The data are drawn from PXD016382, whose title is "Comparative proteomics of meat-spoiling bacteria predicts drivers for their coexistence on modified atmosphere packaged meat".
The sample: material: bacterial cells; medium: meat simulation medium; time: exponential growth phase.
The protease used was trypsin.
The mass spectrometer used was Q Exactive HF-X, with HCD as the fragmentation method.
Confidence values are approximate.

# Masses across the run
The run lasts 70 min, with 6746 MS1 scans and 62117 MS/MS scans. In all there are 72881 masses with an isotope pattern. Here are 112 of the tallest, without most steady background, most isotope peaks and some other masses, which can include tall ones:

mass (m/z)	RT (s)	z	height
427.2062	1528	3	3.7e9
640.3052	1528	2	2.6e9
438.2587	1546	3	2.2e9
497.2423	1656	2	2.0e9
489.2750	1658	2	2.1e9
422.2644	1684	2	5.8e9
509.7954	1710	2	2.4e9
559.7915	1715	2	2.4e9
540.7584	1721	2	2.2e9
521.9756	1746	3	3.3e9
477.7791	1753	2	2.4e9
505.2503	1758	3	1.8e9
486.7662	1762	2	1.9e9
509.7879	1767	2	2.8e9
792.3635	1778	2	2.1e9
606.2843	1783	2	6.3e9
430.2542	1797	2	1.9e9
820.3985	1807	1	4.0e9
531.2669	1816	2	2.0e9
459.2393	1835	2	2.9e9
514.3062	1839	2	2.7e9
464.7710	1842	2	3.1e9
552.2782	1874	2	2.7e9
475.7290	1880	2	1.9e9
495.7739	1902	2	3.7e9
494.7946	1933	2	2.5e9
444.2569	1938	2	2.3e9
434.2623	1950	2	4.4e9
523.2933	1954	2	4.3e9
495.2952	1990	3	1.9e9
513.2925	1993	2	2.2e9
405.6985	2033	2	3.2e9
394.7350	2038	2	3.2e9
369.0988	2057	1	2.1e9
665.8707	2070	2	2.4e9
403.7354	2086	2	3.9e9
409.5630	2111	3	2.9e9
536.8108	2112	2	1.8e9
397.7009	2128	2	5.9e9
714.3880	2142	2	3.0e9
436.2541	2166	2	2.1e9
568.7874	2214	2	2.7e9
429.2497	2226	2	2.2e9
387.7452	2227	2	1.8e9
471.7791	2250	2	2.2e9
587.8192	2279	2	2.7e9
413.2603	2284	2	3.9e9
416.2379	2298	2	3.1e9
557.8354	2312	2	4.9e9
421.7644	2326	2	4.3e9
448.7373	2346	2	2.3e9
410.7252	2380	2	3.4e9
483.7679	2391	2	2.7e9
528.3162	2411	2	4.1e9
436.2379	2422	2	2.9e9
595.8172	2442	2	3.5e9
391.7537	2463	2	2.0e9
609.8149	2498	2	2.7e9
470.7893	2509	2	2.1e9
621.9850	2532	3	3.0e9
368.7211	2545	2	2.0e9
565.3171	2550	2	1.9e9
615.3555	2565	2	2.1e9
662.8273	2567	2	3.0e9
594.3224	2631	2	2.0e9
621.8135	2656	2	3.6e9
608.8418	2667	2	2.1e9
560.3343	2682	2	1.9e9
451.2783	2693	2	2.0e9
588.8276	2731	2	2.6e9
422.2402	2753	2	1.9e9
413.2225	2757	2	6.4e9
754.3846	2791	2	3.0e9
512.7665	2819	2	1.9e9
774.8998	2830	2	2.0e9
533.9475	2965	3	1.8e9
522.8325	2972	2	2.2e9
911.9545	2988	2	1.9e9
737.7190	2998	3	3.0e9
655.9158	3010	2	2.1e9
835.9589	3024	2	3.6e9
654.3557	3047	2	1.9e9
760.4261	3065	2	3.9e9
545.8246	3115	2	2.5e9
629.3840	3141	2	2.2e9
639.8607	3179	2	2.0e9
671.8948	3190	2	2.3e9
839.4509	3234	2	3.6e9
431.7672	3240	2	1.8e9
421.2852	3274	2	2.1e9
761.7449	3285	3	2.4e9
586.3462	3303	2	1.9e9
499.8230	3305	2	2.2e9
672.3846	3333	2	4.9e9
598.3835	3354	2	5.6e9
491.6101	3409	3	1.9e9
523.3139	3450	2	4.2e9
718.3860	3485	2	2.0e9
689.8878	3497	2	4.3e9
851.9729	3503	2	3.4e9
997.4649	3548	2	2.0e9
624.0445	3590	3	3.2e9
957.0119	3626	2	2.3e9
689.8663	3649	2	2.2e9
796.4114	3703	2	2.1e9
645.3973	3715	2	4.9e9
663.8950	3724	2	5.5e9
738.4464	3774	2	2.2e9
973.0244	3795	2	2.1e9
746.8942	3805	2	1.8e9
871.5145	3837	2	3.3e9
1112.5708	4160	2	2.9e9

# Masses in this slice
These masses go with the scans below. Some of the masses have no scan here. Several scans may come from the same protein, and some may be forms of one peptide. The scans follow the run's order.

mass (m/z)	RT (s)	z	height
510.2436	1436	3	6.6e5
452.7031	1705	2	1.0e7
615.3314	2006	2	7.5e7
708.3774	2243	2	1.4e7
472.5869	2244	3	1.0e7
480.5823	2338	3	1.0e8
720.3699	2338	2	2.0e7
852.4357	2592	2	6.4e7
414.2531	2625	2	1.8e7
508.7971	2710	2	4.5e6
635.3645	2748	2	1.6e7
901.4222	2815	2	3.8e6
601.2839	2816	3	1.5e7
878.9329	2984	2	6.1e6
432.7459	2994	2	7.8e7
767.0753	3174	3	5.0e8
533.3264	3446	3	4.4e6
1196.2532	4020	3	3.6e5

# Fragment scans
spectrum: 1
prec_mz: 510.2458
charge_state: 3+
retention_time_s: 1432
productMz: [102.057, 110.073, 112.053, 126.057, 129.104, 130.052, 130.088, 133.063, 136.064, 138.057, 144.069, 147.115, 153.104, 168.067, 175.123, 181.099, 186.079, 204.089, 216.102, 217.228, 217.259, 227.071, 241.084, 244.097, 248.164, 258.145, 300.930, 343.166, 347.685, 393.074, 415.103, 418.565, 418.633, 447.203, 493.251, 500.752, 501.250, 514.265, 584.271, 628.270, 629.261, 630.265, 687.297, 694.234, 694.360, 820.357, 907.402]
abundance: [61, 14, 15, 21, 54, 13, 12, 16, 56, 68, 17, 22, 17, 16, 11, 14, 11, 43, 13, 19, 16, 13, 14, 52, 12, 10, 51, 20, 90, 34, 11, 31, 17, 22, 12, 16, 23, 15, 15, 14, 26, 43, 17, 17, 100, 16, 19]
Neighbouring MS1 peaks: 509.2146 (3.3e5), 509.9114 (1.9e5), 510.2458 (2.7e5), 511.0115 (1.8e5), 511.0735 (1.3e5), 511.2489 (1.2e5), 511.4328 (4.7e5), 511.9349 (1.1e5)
Sequence: not identified

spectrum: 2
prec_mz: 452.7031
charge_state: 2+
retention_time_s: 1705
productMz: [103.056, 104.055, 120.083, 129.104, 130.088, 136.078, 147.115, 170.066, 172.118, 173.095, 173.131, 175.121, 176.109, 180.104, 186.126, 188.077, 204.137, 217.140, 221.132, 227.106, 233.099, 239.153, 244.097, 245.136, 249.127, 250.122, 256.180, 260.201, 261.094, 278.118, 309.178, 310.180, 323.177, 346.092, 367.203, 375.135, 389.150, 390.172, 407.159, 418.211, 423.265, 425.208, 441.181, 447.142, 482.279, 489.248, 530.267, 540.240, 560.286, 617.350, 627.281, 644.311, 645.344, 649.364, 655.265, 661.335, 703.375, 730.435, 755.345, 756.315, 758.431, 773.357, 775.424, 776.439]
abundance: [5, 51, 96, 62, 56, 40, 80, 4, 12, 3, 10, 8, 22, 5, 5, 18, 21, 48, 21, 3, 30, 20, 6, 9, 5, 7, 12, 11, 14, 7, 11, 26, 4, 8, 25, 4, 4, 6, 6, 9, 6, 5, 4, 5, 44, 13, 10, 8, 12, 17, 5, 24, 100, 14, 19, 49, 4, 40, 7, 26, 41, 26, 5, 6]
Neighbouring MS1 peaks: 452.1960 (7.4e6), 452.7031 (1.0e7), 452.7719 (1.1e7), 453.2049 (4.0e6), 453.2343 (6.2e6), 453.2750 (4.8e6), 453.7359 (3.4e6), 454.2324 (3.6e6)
Sequence: MENYYGK (almost certain)
Protein: Gamma-glutamylcyclotransferase (CKN69_03575, A0A2R7ZTS7)
Marked peaks: 147.115 = y1, 204.137 = y2, 367.203 = y3, 530.267 = y4, 644.311 = y5, 773.357 = y6, 261.094 = b2, 375.135 = b3, 129.104 = y1-18, 130.088 = y1-17, 186.126 = y2-18, 627.281 = y5-17, 755.345 = y6-18, 233.099 = a2, 389.150 = ENY-18 internal, 407.159 = ENY internal, 441.181 = NYY internal, 104.055 = imm. M, 136.078 = imm. Y

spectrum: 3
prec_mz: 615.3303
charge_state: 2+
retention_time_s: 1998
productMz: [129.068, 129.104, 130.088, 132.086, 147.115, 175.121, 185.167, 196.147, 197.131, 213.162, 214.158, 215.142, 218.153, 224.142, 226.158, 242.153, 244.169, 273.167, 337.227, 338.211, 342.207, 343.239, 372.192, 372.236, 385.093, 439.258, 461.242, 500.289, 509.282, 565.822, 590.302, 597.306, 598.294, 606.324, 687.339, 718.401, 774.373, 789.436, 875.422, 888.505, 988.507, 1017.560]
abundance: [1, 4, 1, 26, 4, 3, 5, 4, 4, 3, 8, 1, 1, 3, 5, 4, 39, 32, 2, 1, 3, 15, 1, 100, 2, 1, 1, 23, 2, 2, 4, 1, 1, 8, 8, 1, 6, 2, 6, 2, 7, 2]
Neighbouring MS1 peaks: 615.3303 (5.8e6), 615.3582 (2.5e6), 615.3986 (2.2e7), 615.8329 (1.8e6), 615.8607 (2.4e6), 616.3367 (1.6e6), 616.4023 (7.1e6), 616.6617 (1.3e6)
Sequence: QILTSPENEAK (almost certain)
Protein: tRNA uridine(34) hydroxylase (trhO, A0A2R8A1M9)
Marked peaks: 147.115 = y1, 218.153 = y2, 461.242 = y4, 687.339 = y6, 774.373 = y7, 875.422 = y8, 988.507 = y9, 242.153 = b2, 129.104 = y1-18, 130.088 = y1-17, 224.142 = b2-18, 337.227 = b3-18, 338.211 = b3-17, 439.258 = b4-17, 214.158 = a2, 606.324 = p-18^2
Likely interfering peptide: VLEVAKPGMTGK, charge 2, m/z 615.36; its peaks: 213.162 = b2, 342.207 = b3, 590.302 = y6, 718.401 = y7, 789.436 = y8, 888.505 = y9, 1017.560 = y10

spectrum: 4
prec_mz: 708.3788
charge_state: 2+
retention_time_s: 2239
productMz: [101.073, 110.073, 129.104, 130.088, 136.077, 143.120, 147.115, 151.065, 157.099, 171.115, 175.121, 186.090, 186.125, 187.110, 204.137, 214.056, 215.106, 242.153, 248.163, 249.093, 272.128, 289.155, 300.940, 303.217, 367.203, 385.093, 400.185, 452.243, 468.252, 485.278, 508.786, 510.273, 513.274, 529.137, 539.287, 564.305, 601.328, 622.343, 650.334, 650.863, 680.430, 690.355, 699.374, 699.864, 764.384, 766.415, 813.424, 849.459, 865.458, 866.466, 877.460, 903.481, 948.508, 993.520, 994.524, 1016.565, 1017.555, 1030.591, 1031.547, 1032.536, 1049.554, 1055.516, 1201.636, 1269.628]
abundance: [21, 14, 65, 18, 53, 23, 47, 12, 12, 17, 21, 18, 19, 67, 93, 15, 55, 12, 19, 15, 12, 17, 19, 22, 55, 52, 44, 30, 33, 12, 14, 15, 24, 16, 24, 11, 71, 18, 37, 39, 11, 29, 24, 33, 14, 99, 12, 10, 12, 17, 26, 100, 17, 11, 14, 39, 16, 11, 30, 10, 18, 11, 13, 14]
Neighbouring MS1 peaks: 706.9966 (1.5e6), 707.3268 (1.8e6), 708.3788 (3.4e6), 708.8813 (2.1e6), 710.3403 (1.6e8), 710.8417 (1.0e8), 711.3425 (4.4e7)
Sequence: DVGQLHGGIATYGK (almost certain)
Protein: tRNA uridine(34) hydroxylase (trhO, A0A2R8A1M9)
Marked peaks: 147.115 = y1, 204.137 = y2, 367.203 = y3, 468.252 = y4, 539.287 = y5, 766.415 = y8, 903.481 = y9, 452.243 = y9^2, 1016.565 = y10, 508.786 = y10^2, 601.328 = y12^2, 650.863 = y13^2, 215.106 = b2, 272.128 = b3, 400.185 = b4, 513.274 = b5, 650.334 = b6, 764.384 = b8, 877.460 = b9, 948.508 = b10, 1049.554 = b11, 1269.628 = b13, 129.104 = y1-18, 130.088 = y1-17, 186.125 = y2-18, 564.305 = y11-17^2, 1031.547 = b11-18, 187.110 = a2, 485.278 = a5, 622.343 = a6, 699.374 = p-18^2, 699.864 = p-17^2, 143.120 = GI-28 internal, 157.099 = VG internal, 171.115 = GI internal, 186.090 = GQ internal, 242.153 = QL internal, 101.073 = imm. Q, 110.073 = imm. H, 136.077 = imm. Y

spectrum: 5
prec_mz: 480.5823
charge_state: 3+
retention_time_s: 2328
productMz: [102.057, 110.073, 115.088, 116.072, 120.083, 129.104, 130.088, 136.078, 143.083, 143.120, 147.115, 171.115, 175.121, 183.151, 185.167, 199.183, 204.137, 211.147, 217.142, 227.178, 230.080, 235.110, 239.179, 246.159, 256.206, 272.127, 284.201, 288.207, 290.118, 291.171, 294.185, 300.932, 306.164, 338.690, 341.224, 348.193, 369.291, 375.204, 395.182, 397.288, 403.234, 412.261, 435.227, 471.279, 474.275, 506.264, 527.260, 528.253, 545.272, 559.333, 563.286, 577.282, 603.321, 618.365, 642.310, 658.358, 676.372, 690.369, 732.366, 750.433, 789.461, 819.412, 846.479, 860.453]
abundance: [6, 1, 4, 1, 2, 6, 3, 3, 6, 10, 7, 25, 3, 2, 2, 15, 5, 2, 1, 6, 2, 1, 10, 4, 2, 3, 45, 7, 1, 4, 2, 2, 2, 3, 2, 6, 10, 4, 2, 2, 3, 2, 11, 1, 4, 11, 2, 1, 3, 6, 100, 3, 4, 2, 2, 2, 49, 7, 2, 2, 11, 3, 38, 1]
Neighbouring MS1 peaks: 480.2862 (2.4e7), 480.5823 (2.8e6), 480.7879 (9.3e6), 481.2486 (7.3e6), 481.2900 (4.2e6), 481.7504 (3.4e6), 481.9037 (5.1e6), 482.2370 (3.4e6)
Sequence: EQHLSIEEVEAR (highly likely)
Protein: tRNA uridine(34) hydroxylase (trhO, A0A2R8A1M9)
Marked peaks: 175.121 = y1, 246.159 = y2, 375.204 = y3, 474.275 = y4, 603.321 = y5, 732.366 = y6, 577.282 = b5-18, 690.369 = b6-18, 819.412 = b7-18, 102.057 = a1, 110.073 = imm. H
Likely interfering peptide: IGLIGASGSGK, charge 2, m/z 480.29; its peaks: 147.115 = y1, 171.115 = b2, 204.137 = y2, 284.201 = b3, 291.171 = y3, 348.193 = y4, 397.288 = b4, 435.227 = y5, 506.264 = y6, 563.286 = y7, 676.372 = y8, 789.461 = y9, 846.479 = y10

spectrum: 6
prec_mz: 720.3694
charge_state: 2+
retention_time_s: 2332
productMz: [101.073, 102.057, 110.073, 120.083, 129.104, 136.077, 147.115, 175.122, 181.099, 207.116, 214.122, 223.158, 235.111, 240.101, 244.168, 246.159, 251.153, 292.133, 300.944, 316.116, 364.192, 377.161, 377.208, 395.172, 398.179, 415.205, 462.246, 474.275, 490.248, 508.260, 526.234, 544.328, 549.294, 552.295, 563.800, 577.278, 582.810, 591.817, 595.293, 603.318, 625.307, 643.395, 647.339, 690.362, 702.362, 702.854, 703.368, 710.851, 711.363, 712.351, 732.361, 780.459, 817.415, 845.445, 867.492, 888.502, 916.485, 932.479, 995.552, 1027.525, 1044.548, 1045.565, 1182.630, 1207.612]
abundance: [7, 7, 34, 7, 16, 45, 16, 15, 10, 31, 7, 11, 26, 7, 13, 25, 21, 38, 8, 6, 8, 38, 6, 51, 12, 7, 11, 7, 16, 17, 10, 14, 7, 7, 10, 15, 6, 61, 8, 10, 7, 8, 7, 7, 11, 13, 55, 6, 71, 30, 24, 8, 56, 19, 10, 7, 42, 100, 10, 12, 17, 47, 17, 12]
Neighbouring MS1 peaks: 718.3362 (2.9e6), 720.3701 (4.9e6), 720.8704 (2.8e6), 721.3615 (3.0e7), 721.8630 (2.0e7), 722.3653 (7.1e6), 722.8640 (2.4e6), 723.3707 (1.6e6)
The same neutral mass as scan 5, in a different charge state and at about the same time. The peaks in common include that scan's y1, y2, y4, y5 and y6.
Sequence: EQHLSIEEVEAR (almost certain)
Protein: tRNA uridine(34) hydroxylase (trhO, A0A2R8A1M9)
Marked peaks: 175.122 = y1, 246.159 = y2, 474.275 = y4, 603.318 = y5, 732.361 = y6, 845.445 = y7, 932.479 = y8, 1045.565 = y9, 1182.630 = y10, 591.817 = y10^2, 395.172 = b3, 508.260 = b4, 595.293 = b5, 582.810 = y10-18^2, 647.339 = y11-17^2, 240.101 = b2-18, 377.161 = b3-18, 490.248 = b4-18, 577.278 = b5-18, 690.362 = b6-18, 102.057 = a1, 711.363 = p-18^2, 223.158 = HL-28 internal, 251.153 = HL internal, 101.073 = imm. Q, 110.073 = imm. H

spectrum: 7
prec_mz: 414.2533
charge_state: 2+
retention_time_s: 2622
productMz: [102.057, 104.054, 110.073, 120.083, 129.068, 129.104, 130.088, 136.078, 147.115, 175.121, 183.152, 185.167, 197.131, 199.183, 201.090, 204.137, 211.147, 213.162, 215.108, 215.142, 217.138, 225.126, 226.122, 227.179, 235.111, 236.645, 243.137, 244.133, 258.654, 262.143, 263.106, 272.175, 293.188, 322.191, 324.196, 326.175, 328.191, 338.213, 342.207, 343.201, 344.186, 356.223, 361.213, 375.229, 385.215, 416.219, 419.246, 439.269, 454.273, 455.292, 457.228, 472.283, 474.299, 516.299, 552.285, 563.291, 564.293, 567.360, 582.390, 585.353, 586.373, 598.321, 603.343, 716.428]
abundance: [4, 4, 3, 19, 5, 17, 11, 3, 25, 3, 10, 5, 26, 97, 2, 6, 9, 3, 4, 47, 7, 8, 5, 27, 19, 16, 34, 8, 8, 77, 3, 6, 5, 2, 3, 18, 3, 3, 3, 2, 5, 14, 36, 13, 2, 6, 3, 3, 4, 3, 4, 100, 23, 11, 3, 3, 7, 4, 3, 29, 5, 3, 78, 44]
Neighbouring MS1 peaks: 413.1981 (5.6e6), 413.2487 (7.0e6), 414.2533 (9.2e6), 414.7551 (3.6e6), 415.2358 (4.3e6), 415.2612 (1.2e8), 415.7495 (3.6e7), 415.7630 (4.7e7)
Sequence: EILPLDK (almost certain)
Protein: Gamma-glutamylcyclotransferase (CKN69_03575, A0A2R7ZTS7)
Marked peaks: 147.115 = y1, 262.143 = y2, 375.229 = y3, 472.283 = y4, 236.645 = y4^2, 293.188 = y5^2, 243.137 = b2, 356.223 = b3, 129.104 = y1-18, 130.088 = y1-17, 244.133 = y2-18, 454.273 = y4-18, 567.360 = y5-18, 225.126 = b2-18, 338.213 = b3-18, 102.057 = a1, 215.142 = a2, 183.152 = LP-28 internal, 199.183 = IL-28 internal, 211.147 = LP internal, 227.179 = IL internal, 326.175 = PLD internal

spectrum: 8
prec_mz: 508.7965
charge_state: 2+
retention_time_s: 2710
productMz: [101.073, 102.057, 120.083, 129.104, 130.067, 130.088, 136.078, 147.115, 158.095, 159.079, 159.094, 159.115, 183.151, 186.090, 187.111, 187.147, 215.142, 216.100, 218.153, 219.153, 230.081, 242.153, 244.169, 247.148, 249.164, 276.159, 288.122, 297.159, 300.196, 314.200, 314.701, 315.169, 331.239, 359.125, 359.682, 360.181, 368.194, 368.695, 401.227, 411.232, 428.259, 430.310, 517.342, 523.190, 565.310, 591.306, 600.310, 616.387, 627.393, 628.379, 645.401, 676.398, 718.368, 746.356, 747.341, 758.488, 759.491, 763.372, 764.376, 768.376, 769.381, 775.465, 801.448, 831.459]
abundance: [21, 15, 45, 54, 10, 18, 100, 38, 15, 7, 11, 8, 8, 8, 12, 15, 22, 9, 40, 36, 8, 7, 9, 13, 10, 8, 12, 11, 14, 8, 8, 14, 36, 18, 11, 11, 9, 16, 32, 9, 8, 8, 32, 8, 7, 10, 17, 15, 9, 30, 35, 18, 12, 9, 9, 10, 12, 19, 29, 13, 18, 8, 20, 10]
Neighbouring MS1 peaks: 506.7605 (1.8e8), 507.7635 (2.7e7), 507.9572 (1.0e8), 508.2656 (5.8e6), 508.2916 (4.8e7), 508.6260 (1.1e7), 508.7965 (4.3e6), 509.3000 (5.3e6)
Sequence: LTPLSDLEK at M+1 (about even)
Protein: Hydrolase (MX635_11885, A0AAW8RDA7), if the peptide is right
Marked peaks: 147.115 = y1, 276.159 = y2, 591.306 = y5, 801.448 = y7, 401.227 = y7^2, 215.142 = b2, 129.104 = y1-18, 130.088 = y1-17, 187.147 = a2, 102.057 = imm. E

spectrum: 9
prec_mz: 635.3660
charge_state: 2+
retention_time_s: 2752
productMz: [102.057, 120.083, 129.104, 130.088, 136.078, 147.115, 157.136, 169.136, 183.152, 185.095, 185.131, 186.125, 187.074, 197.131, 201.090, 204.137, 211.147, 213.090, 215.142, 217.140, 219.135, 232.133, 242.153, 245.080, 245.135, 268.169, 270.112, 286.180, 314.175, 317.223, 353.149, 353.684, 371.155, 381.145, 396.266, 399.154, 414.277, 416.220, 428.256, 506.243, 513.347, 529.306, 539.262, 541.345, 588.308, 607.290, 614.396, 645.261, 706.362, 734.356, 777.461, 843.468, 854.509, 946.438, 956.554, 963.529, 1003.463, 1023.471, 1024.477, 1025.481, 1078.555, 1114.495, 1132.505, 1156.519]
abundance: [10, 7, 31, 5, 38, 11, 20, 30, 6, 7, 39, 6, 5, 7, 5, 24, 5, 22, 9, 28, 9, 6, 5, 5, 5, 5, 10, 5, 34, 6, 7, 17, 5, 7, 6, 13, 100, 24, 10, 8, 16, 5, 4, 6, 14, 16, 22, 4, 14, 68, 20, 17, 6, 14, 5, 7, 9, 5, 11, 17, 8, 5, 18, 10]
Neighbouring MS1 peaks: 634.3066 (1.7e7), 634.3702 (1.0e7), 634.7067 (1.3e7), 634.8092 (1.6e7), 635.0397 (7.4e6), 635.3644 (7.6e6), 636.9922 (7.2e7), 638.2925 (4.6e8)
Sequence: LAEIGEKLPSNV (almost certain)
Protein: tRNA uridine(34) hydroxylase (trhO, A0A2R8A1M9)
Marked peaks: 232.133 = y2, 416.220 = y4, 529.306 = y5, 843.468 = y8, 956.554 = y9, 185.131 = b2, 314.175 = b3, 854.509 = b8, 157.136 = a2, 286.180 = a3, 102.057 = imm. E

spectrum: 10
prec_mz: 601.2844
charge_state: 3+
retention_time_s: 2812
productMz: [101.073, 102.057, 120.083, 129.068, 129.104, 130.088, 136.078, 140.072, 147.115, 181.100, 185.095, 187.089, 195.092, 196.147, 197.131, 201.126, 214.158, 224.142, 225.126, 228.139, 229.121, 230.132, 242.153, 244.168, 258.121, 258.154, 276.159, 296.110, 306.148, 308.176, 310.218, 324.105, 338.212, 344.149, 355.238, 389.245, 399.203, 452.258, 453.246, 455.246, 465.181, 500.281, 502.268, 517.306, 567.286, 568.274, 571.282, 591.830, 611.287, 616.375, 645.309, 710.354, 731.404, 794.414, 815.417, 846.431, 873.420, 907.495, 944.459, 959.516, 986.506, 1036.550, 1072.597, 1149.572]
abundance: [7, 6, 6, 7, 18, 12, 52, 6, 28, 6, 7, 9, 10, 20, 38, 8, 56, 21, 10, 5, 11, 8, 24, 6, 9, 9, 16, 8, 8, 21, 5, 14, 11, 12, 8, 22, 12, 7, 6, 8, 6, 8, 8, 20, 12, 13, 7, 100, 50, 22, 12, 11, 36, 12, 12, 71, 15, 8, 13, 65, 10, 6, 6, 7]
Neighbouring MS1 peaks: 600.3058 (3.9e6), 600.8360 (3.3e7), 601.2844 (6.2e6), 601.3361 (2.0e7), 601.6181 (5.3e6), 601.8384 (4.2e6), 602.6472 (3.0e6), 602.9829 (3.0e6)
Sequence: ETVYC[+57.0215]YLYVPDHDK (almost certain)
Protein: Gamma-glutamylcyclotransferase (CKN69_03575, A0A2R7ZTS7)
Marked peaks: 147.115 = y1, 399.203 = y3, 611.287 = y5, 306.148 = y5^2, 710.354 = y6, 873.420 = y7, 986.506 = y8, 1149.572 = y9, 129.104 = y1-18, 130.088 = y1-17, 102.057 = a1, 136.078 = imm. Y

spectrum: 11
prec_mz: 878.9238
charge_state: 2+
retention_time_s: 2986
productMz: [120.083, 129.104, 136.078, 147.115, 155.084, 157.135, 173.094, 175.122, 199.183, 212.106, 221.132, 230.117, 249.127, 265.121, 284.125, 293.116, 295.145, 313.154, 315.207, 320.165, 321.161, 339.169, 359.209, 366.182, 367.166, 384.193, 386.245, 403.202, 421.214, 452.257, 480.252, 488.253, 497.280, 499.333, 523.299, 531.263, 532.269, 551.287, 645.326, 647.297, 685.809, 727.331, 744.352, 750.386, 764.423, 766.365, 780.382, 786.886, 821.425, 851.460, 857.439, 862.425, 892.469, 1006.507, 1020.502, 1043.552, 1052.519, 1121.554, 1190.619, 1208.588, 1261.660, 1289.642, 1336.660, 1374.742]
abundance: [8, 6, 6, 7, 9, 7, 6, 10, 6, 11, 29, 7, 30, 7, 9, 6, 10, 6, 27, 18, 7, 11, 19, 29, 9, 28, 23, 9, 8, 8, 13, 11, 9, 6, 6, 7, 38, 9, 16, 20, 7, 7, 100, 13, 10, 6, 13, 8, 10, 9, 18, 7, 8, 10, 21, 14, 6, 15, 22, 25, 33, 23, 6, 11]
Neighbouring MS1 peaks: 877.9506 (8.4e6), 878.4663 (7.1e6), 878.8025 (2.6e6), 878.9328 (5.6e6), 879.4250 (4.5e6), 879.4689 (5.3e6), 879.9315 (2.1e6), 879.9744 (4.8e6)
Sequence: TFATQSTYLPN[+0.9840]GNWR (highly likely)
Protein: Gamma-glutamylcyclotransferase (CKN69_03575, A0A2R7ZTS7)
Marked peaks: 175.122 = y1, 532.269 = y4, 647.297 = y5, 744.352 = y6, 857.439 = y7, 1020.502 = y8, 1121.554 = y9, 1208.588 = y10, 249.127 = b2, 320.165 = b3, 421.214 = b4, 727.331 = y6-17, 403.202 = b4-18, 531.263 = b5-18, 221.132 = a2, 120.083 = imm. F, 136.078 = imm. Y

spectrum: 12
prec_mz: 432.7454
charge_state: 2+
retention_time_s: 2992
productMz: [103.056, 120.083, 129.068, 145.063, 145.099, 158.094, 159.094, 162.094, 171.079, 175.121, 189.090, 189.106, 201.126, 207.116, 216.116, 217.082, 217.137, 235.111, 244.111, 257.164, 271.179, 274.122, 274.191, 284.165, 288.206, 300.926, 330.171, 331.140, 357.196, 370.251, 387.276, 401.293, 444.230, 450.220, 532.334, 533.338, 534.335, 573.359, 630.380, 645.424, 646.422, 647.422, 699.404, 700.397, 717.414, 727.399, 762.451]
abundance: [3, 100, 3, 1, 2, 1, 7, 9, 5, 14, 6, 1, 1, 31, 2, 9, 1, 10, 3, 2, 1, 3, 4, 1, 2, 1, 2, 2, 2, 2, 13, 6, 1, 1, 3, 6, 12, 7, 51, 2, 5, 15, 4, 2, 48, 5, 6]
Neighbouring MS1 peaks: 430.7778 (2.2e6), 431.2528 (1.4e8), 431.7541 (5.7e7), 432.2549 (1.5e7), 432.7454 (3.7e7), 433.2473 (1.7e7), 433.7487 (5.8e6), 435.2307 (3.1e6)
Sequence: FSGWLVR (almost certain)
Protein: tRNA uridine(34) hydroxylase (trhO, A0A2R8A1M9)
Marked peaks: 175.121 = y1, 274.191 = y2, 387.276 = y3, 573.359 = y4, 630.380 = y5, 717.414 = y6, 235.111 = b2, 158.094 = y1-17, 257.164 = y2-17, 370.251 = y3-17, 699.404 = y6-18, 274.122 = b3-18, 207.116 = a2, 145.063 = SG internal, 216.116 = GW-28 internal, 244.111 = GW internal, 357.196 = GWL internal, 444.230 = SGWL internal, 120.083 = imm. F, 159.094 = imm. W
Likely interfering peptide: TDLMILR, charge 2, m/z 431.25; its peaks: 217.082 = b2, 288.206 = y2, 330.171 = b3, 401.293 = y3, 532.334 = y4, 645.424 = y5

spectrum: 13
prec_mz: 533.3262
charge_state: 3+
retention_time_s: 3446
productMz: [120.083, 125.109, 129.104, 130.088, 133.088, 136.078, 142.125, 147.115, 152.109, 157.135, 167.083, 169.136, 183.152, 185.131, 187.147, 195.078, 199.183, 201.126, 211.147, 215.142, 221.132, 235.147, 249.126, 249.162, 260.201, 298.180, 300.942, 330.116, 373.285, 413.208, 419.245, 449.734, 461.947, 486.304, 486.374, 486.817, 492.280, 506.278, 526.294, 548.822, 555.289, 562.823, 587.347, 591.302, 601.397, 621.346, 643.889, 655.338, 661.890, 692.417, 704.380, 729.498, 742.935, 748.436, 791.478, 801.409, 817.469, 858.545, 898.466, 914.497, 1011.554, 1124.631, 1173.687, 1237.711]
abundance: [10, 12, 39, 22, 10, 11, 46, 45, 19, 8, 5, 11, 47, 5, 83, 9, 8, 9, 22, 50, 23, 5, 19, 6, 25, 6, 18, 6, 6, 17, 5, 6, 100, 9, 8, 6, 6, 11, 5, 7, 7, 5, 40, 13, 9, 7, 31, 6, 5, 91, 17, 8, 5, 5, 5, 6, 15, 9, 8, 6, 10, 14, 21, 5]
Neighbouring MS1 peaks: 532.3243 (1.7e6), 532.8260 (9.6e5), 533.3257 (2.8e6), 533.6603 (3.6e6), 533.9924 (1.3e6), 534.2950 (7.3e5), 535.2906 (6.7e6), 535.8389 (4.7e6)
Sequence: LTPLSDLEKDIIIK (almost certain)
Protein: Hydrolase (MX635_11885, A0AAW8RDA7)
Marked peaks: 147.115 = y1, 260.201 = y2, 373.285 = y3, 187.147 = y3^2, 486.374 = y4, 601.397 = y5, 729.498 = y6, 858.545 = y7, 1173.687 = y10, 587.347 = y10^2, 643.889 = y11^2, 692.417 = y12^2, 461.947 = y12^3, 742.935 = y13^2, 215.142 = b2, 129.104 = y1-18, 130.088 = y1-17, 183.152 = PL-28 internal, 201.126 = LS internal, 211.147 = PL internal, 298.180 = PLS internal, 413.208 = PLSD internal, 526.294 = PLSDL internal, 655.338 = PLSDLE internal

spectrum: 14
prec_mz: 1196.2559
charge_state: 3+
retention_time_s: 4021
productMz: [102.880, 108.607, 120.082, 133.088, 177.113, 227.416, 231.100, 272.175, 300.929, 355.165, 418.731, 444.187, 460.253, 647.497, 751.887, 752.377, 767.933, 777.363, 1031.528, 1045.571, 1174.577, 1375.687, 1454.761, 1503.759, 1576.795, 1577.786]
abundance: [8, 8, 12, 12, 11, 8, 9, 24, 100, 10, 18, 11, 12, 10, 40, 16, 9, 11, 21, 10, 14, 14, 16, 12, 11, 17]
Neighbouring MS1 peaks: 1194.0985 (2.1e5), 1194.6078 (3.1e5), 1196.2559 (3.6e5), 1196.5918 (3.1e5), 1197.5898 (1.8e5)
Sequence: unidentified

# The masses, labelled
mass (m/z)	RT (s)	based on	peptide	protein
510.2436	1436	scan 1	unknown	-
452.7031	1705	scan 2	MENYYGK	Gamma-glutamylcyclotransferase (A0A2R7ZTS7)
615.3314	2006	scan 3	QILTSPENEAK	trhO
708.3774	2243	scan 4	DVGQLHGGIATYGK	trhO
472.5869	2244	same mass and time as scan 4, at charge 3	DVGQLHGGIATYGK	trhO
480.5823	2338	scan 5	EQHLSIEEVEAR	trhO
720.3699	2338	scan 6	EQHLSIEEVEAR	trhO
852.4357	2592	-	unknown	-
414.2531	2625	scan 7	EILPLDK	Gamma-glutamylcyclotransferase (A0A2R7ZTS7)
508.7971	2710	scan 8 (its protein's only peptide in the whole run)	LTPLSDLEK at M+1 (uncertain)	Hydrolase (A0AAW8RDA7), if the peptide is right (rests on one peptide)
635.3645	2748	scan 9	LAEIGEKLPSNV	trhO
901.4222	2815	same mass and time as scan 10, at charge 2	ETVYC[+57.0215]YLYVPDHDK	Gamma-glutamylcyclotransferase (A0A2R7ZTS7)
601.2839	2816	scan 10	ETVYC[+57.0215]YLYVPDHDK	Gamma-glutamylcyclotransferase (A0A2R7ZTS7)
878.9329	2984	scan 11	TFATQSTYLPN[+0.9840]GNWR	Gamma-glutamylcyclotransferase (A0A2R7ZTS7)
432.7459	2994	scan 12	FSGWLVR	trhO
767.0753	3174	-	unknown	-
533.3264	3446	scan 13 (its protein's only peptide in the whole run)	LTPLSDLEKDIIIK	Hydrolase (A0AAW8RDA7) (rests on one peptide)
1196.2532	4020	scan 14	unknown	-

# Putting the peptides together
- Scans 2, 7, 10 and 11: 4 peptides of Gamma-glutamylcyclotransferase (CKN69_03575, A0A2R7ZTS7). These scans cover residues 74-87 and 115-143 of its 151 residues.
- Scans 3, 4, 5, 6, 9 and 12: 5 peptides of tRNA uridine(34) hydroxylase (trhO, A0A2R8A1M9). These scans cover residues 188-194, 199-212, 268-278 and 298-321 of its 321 residues.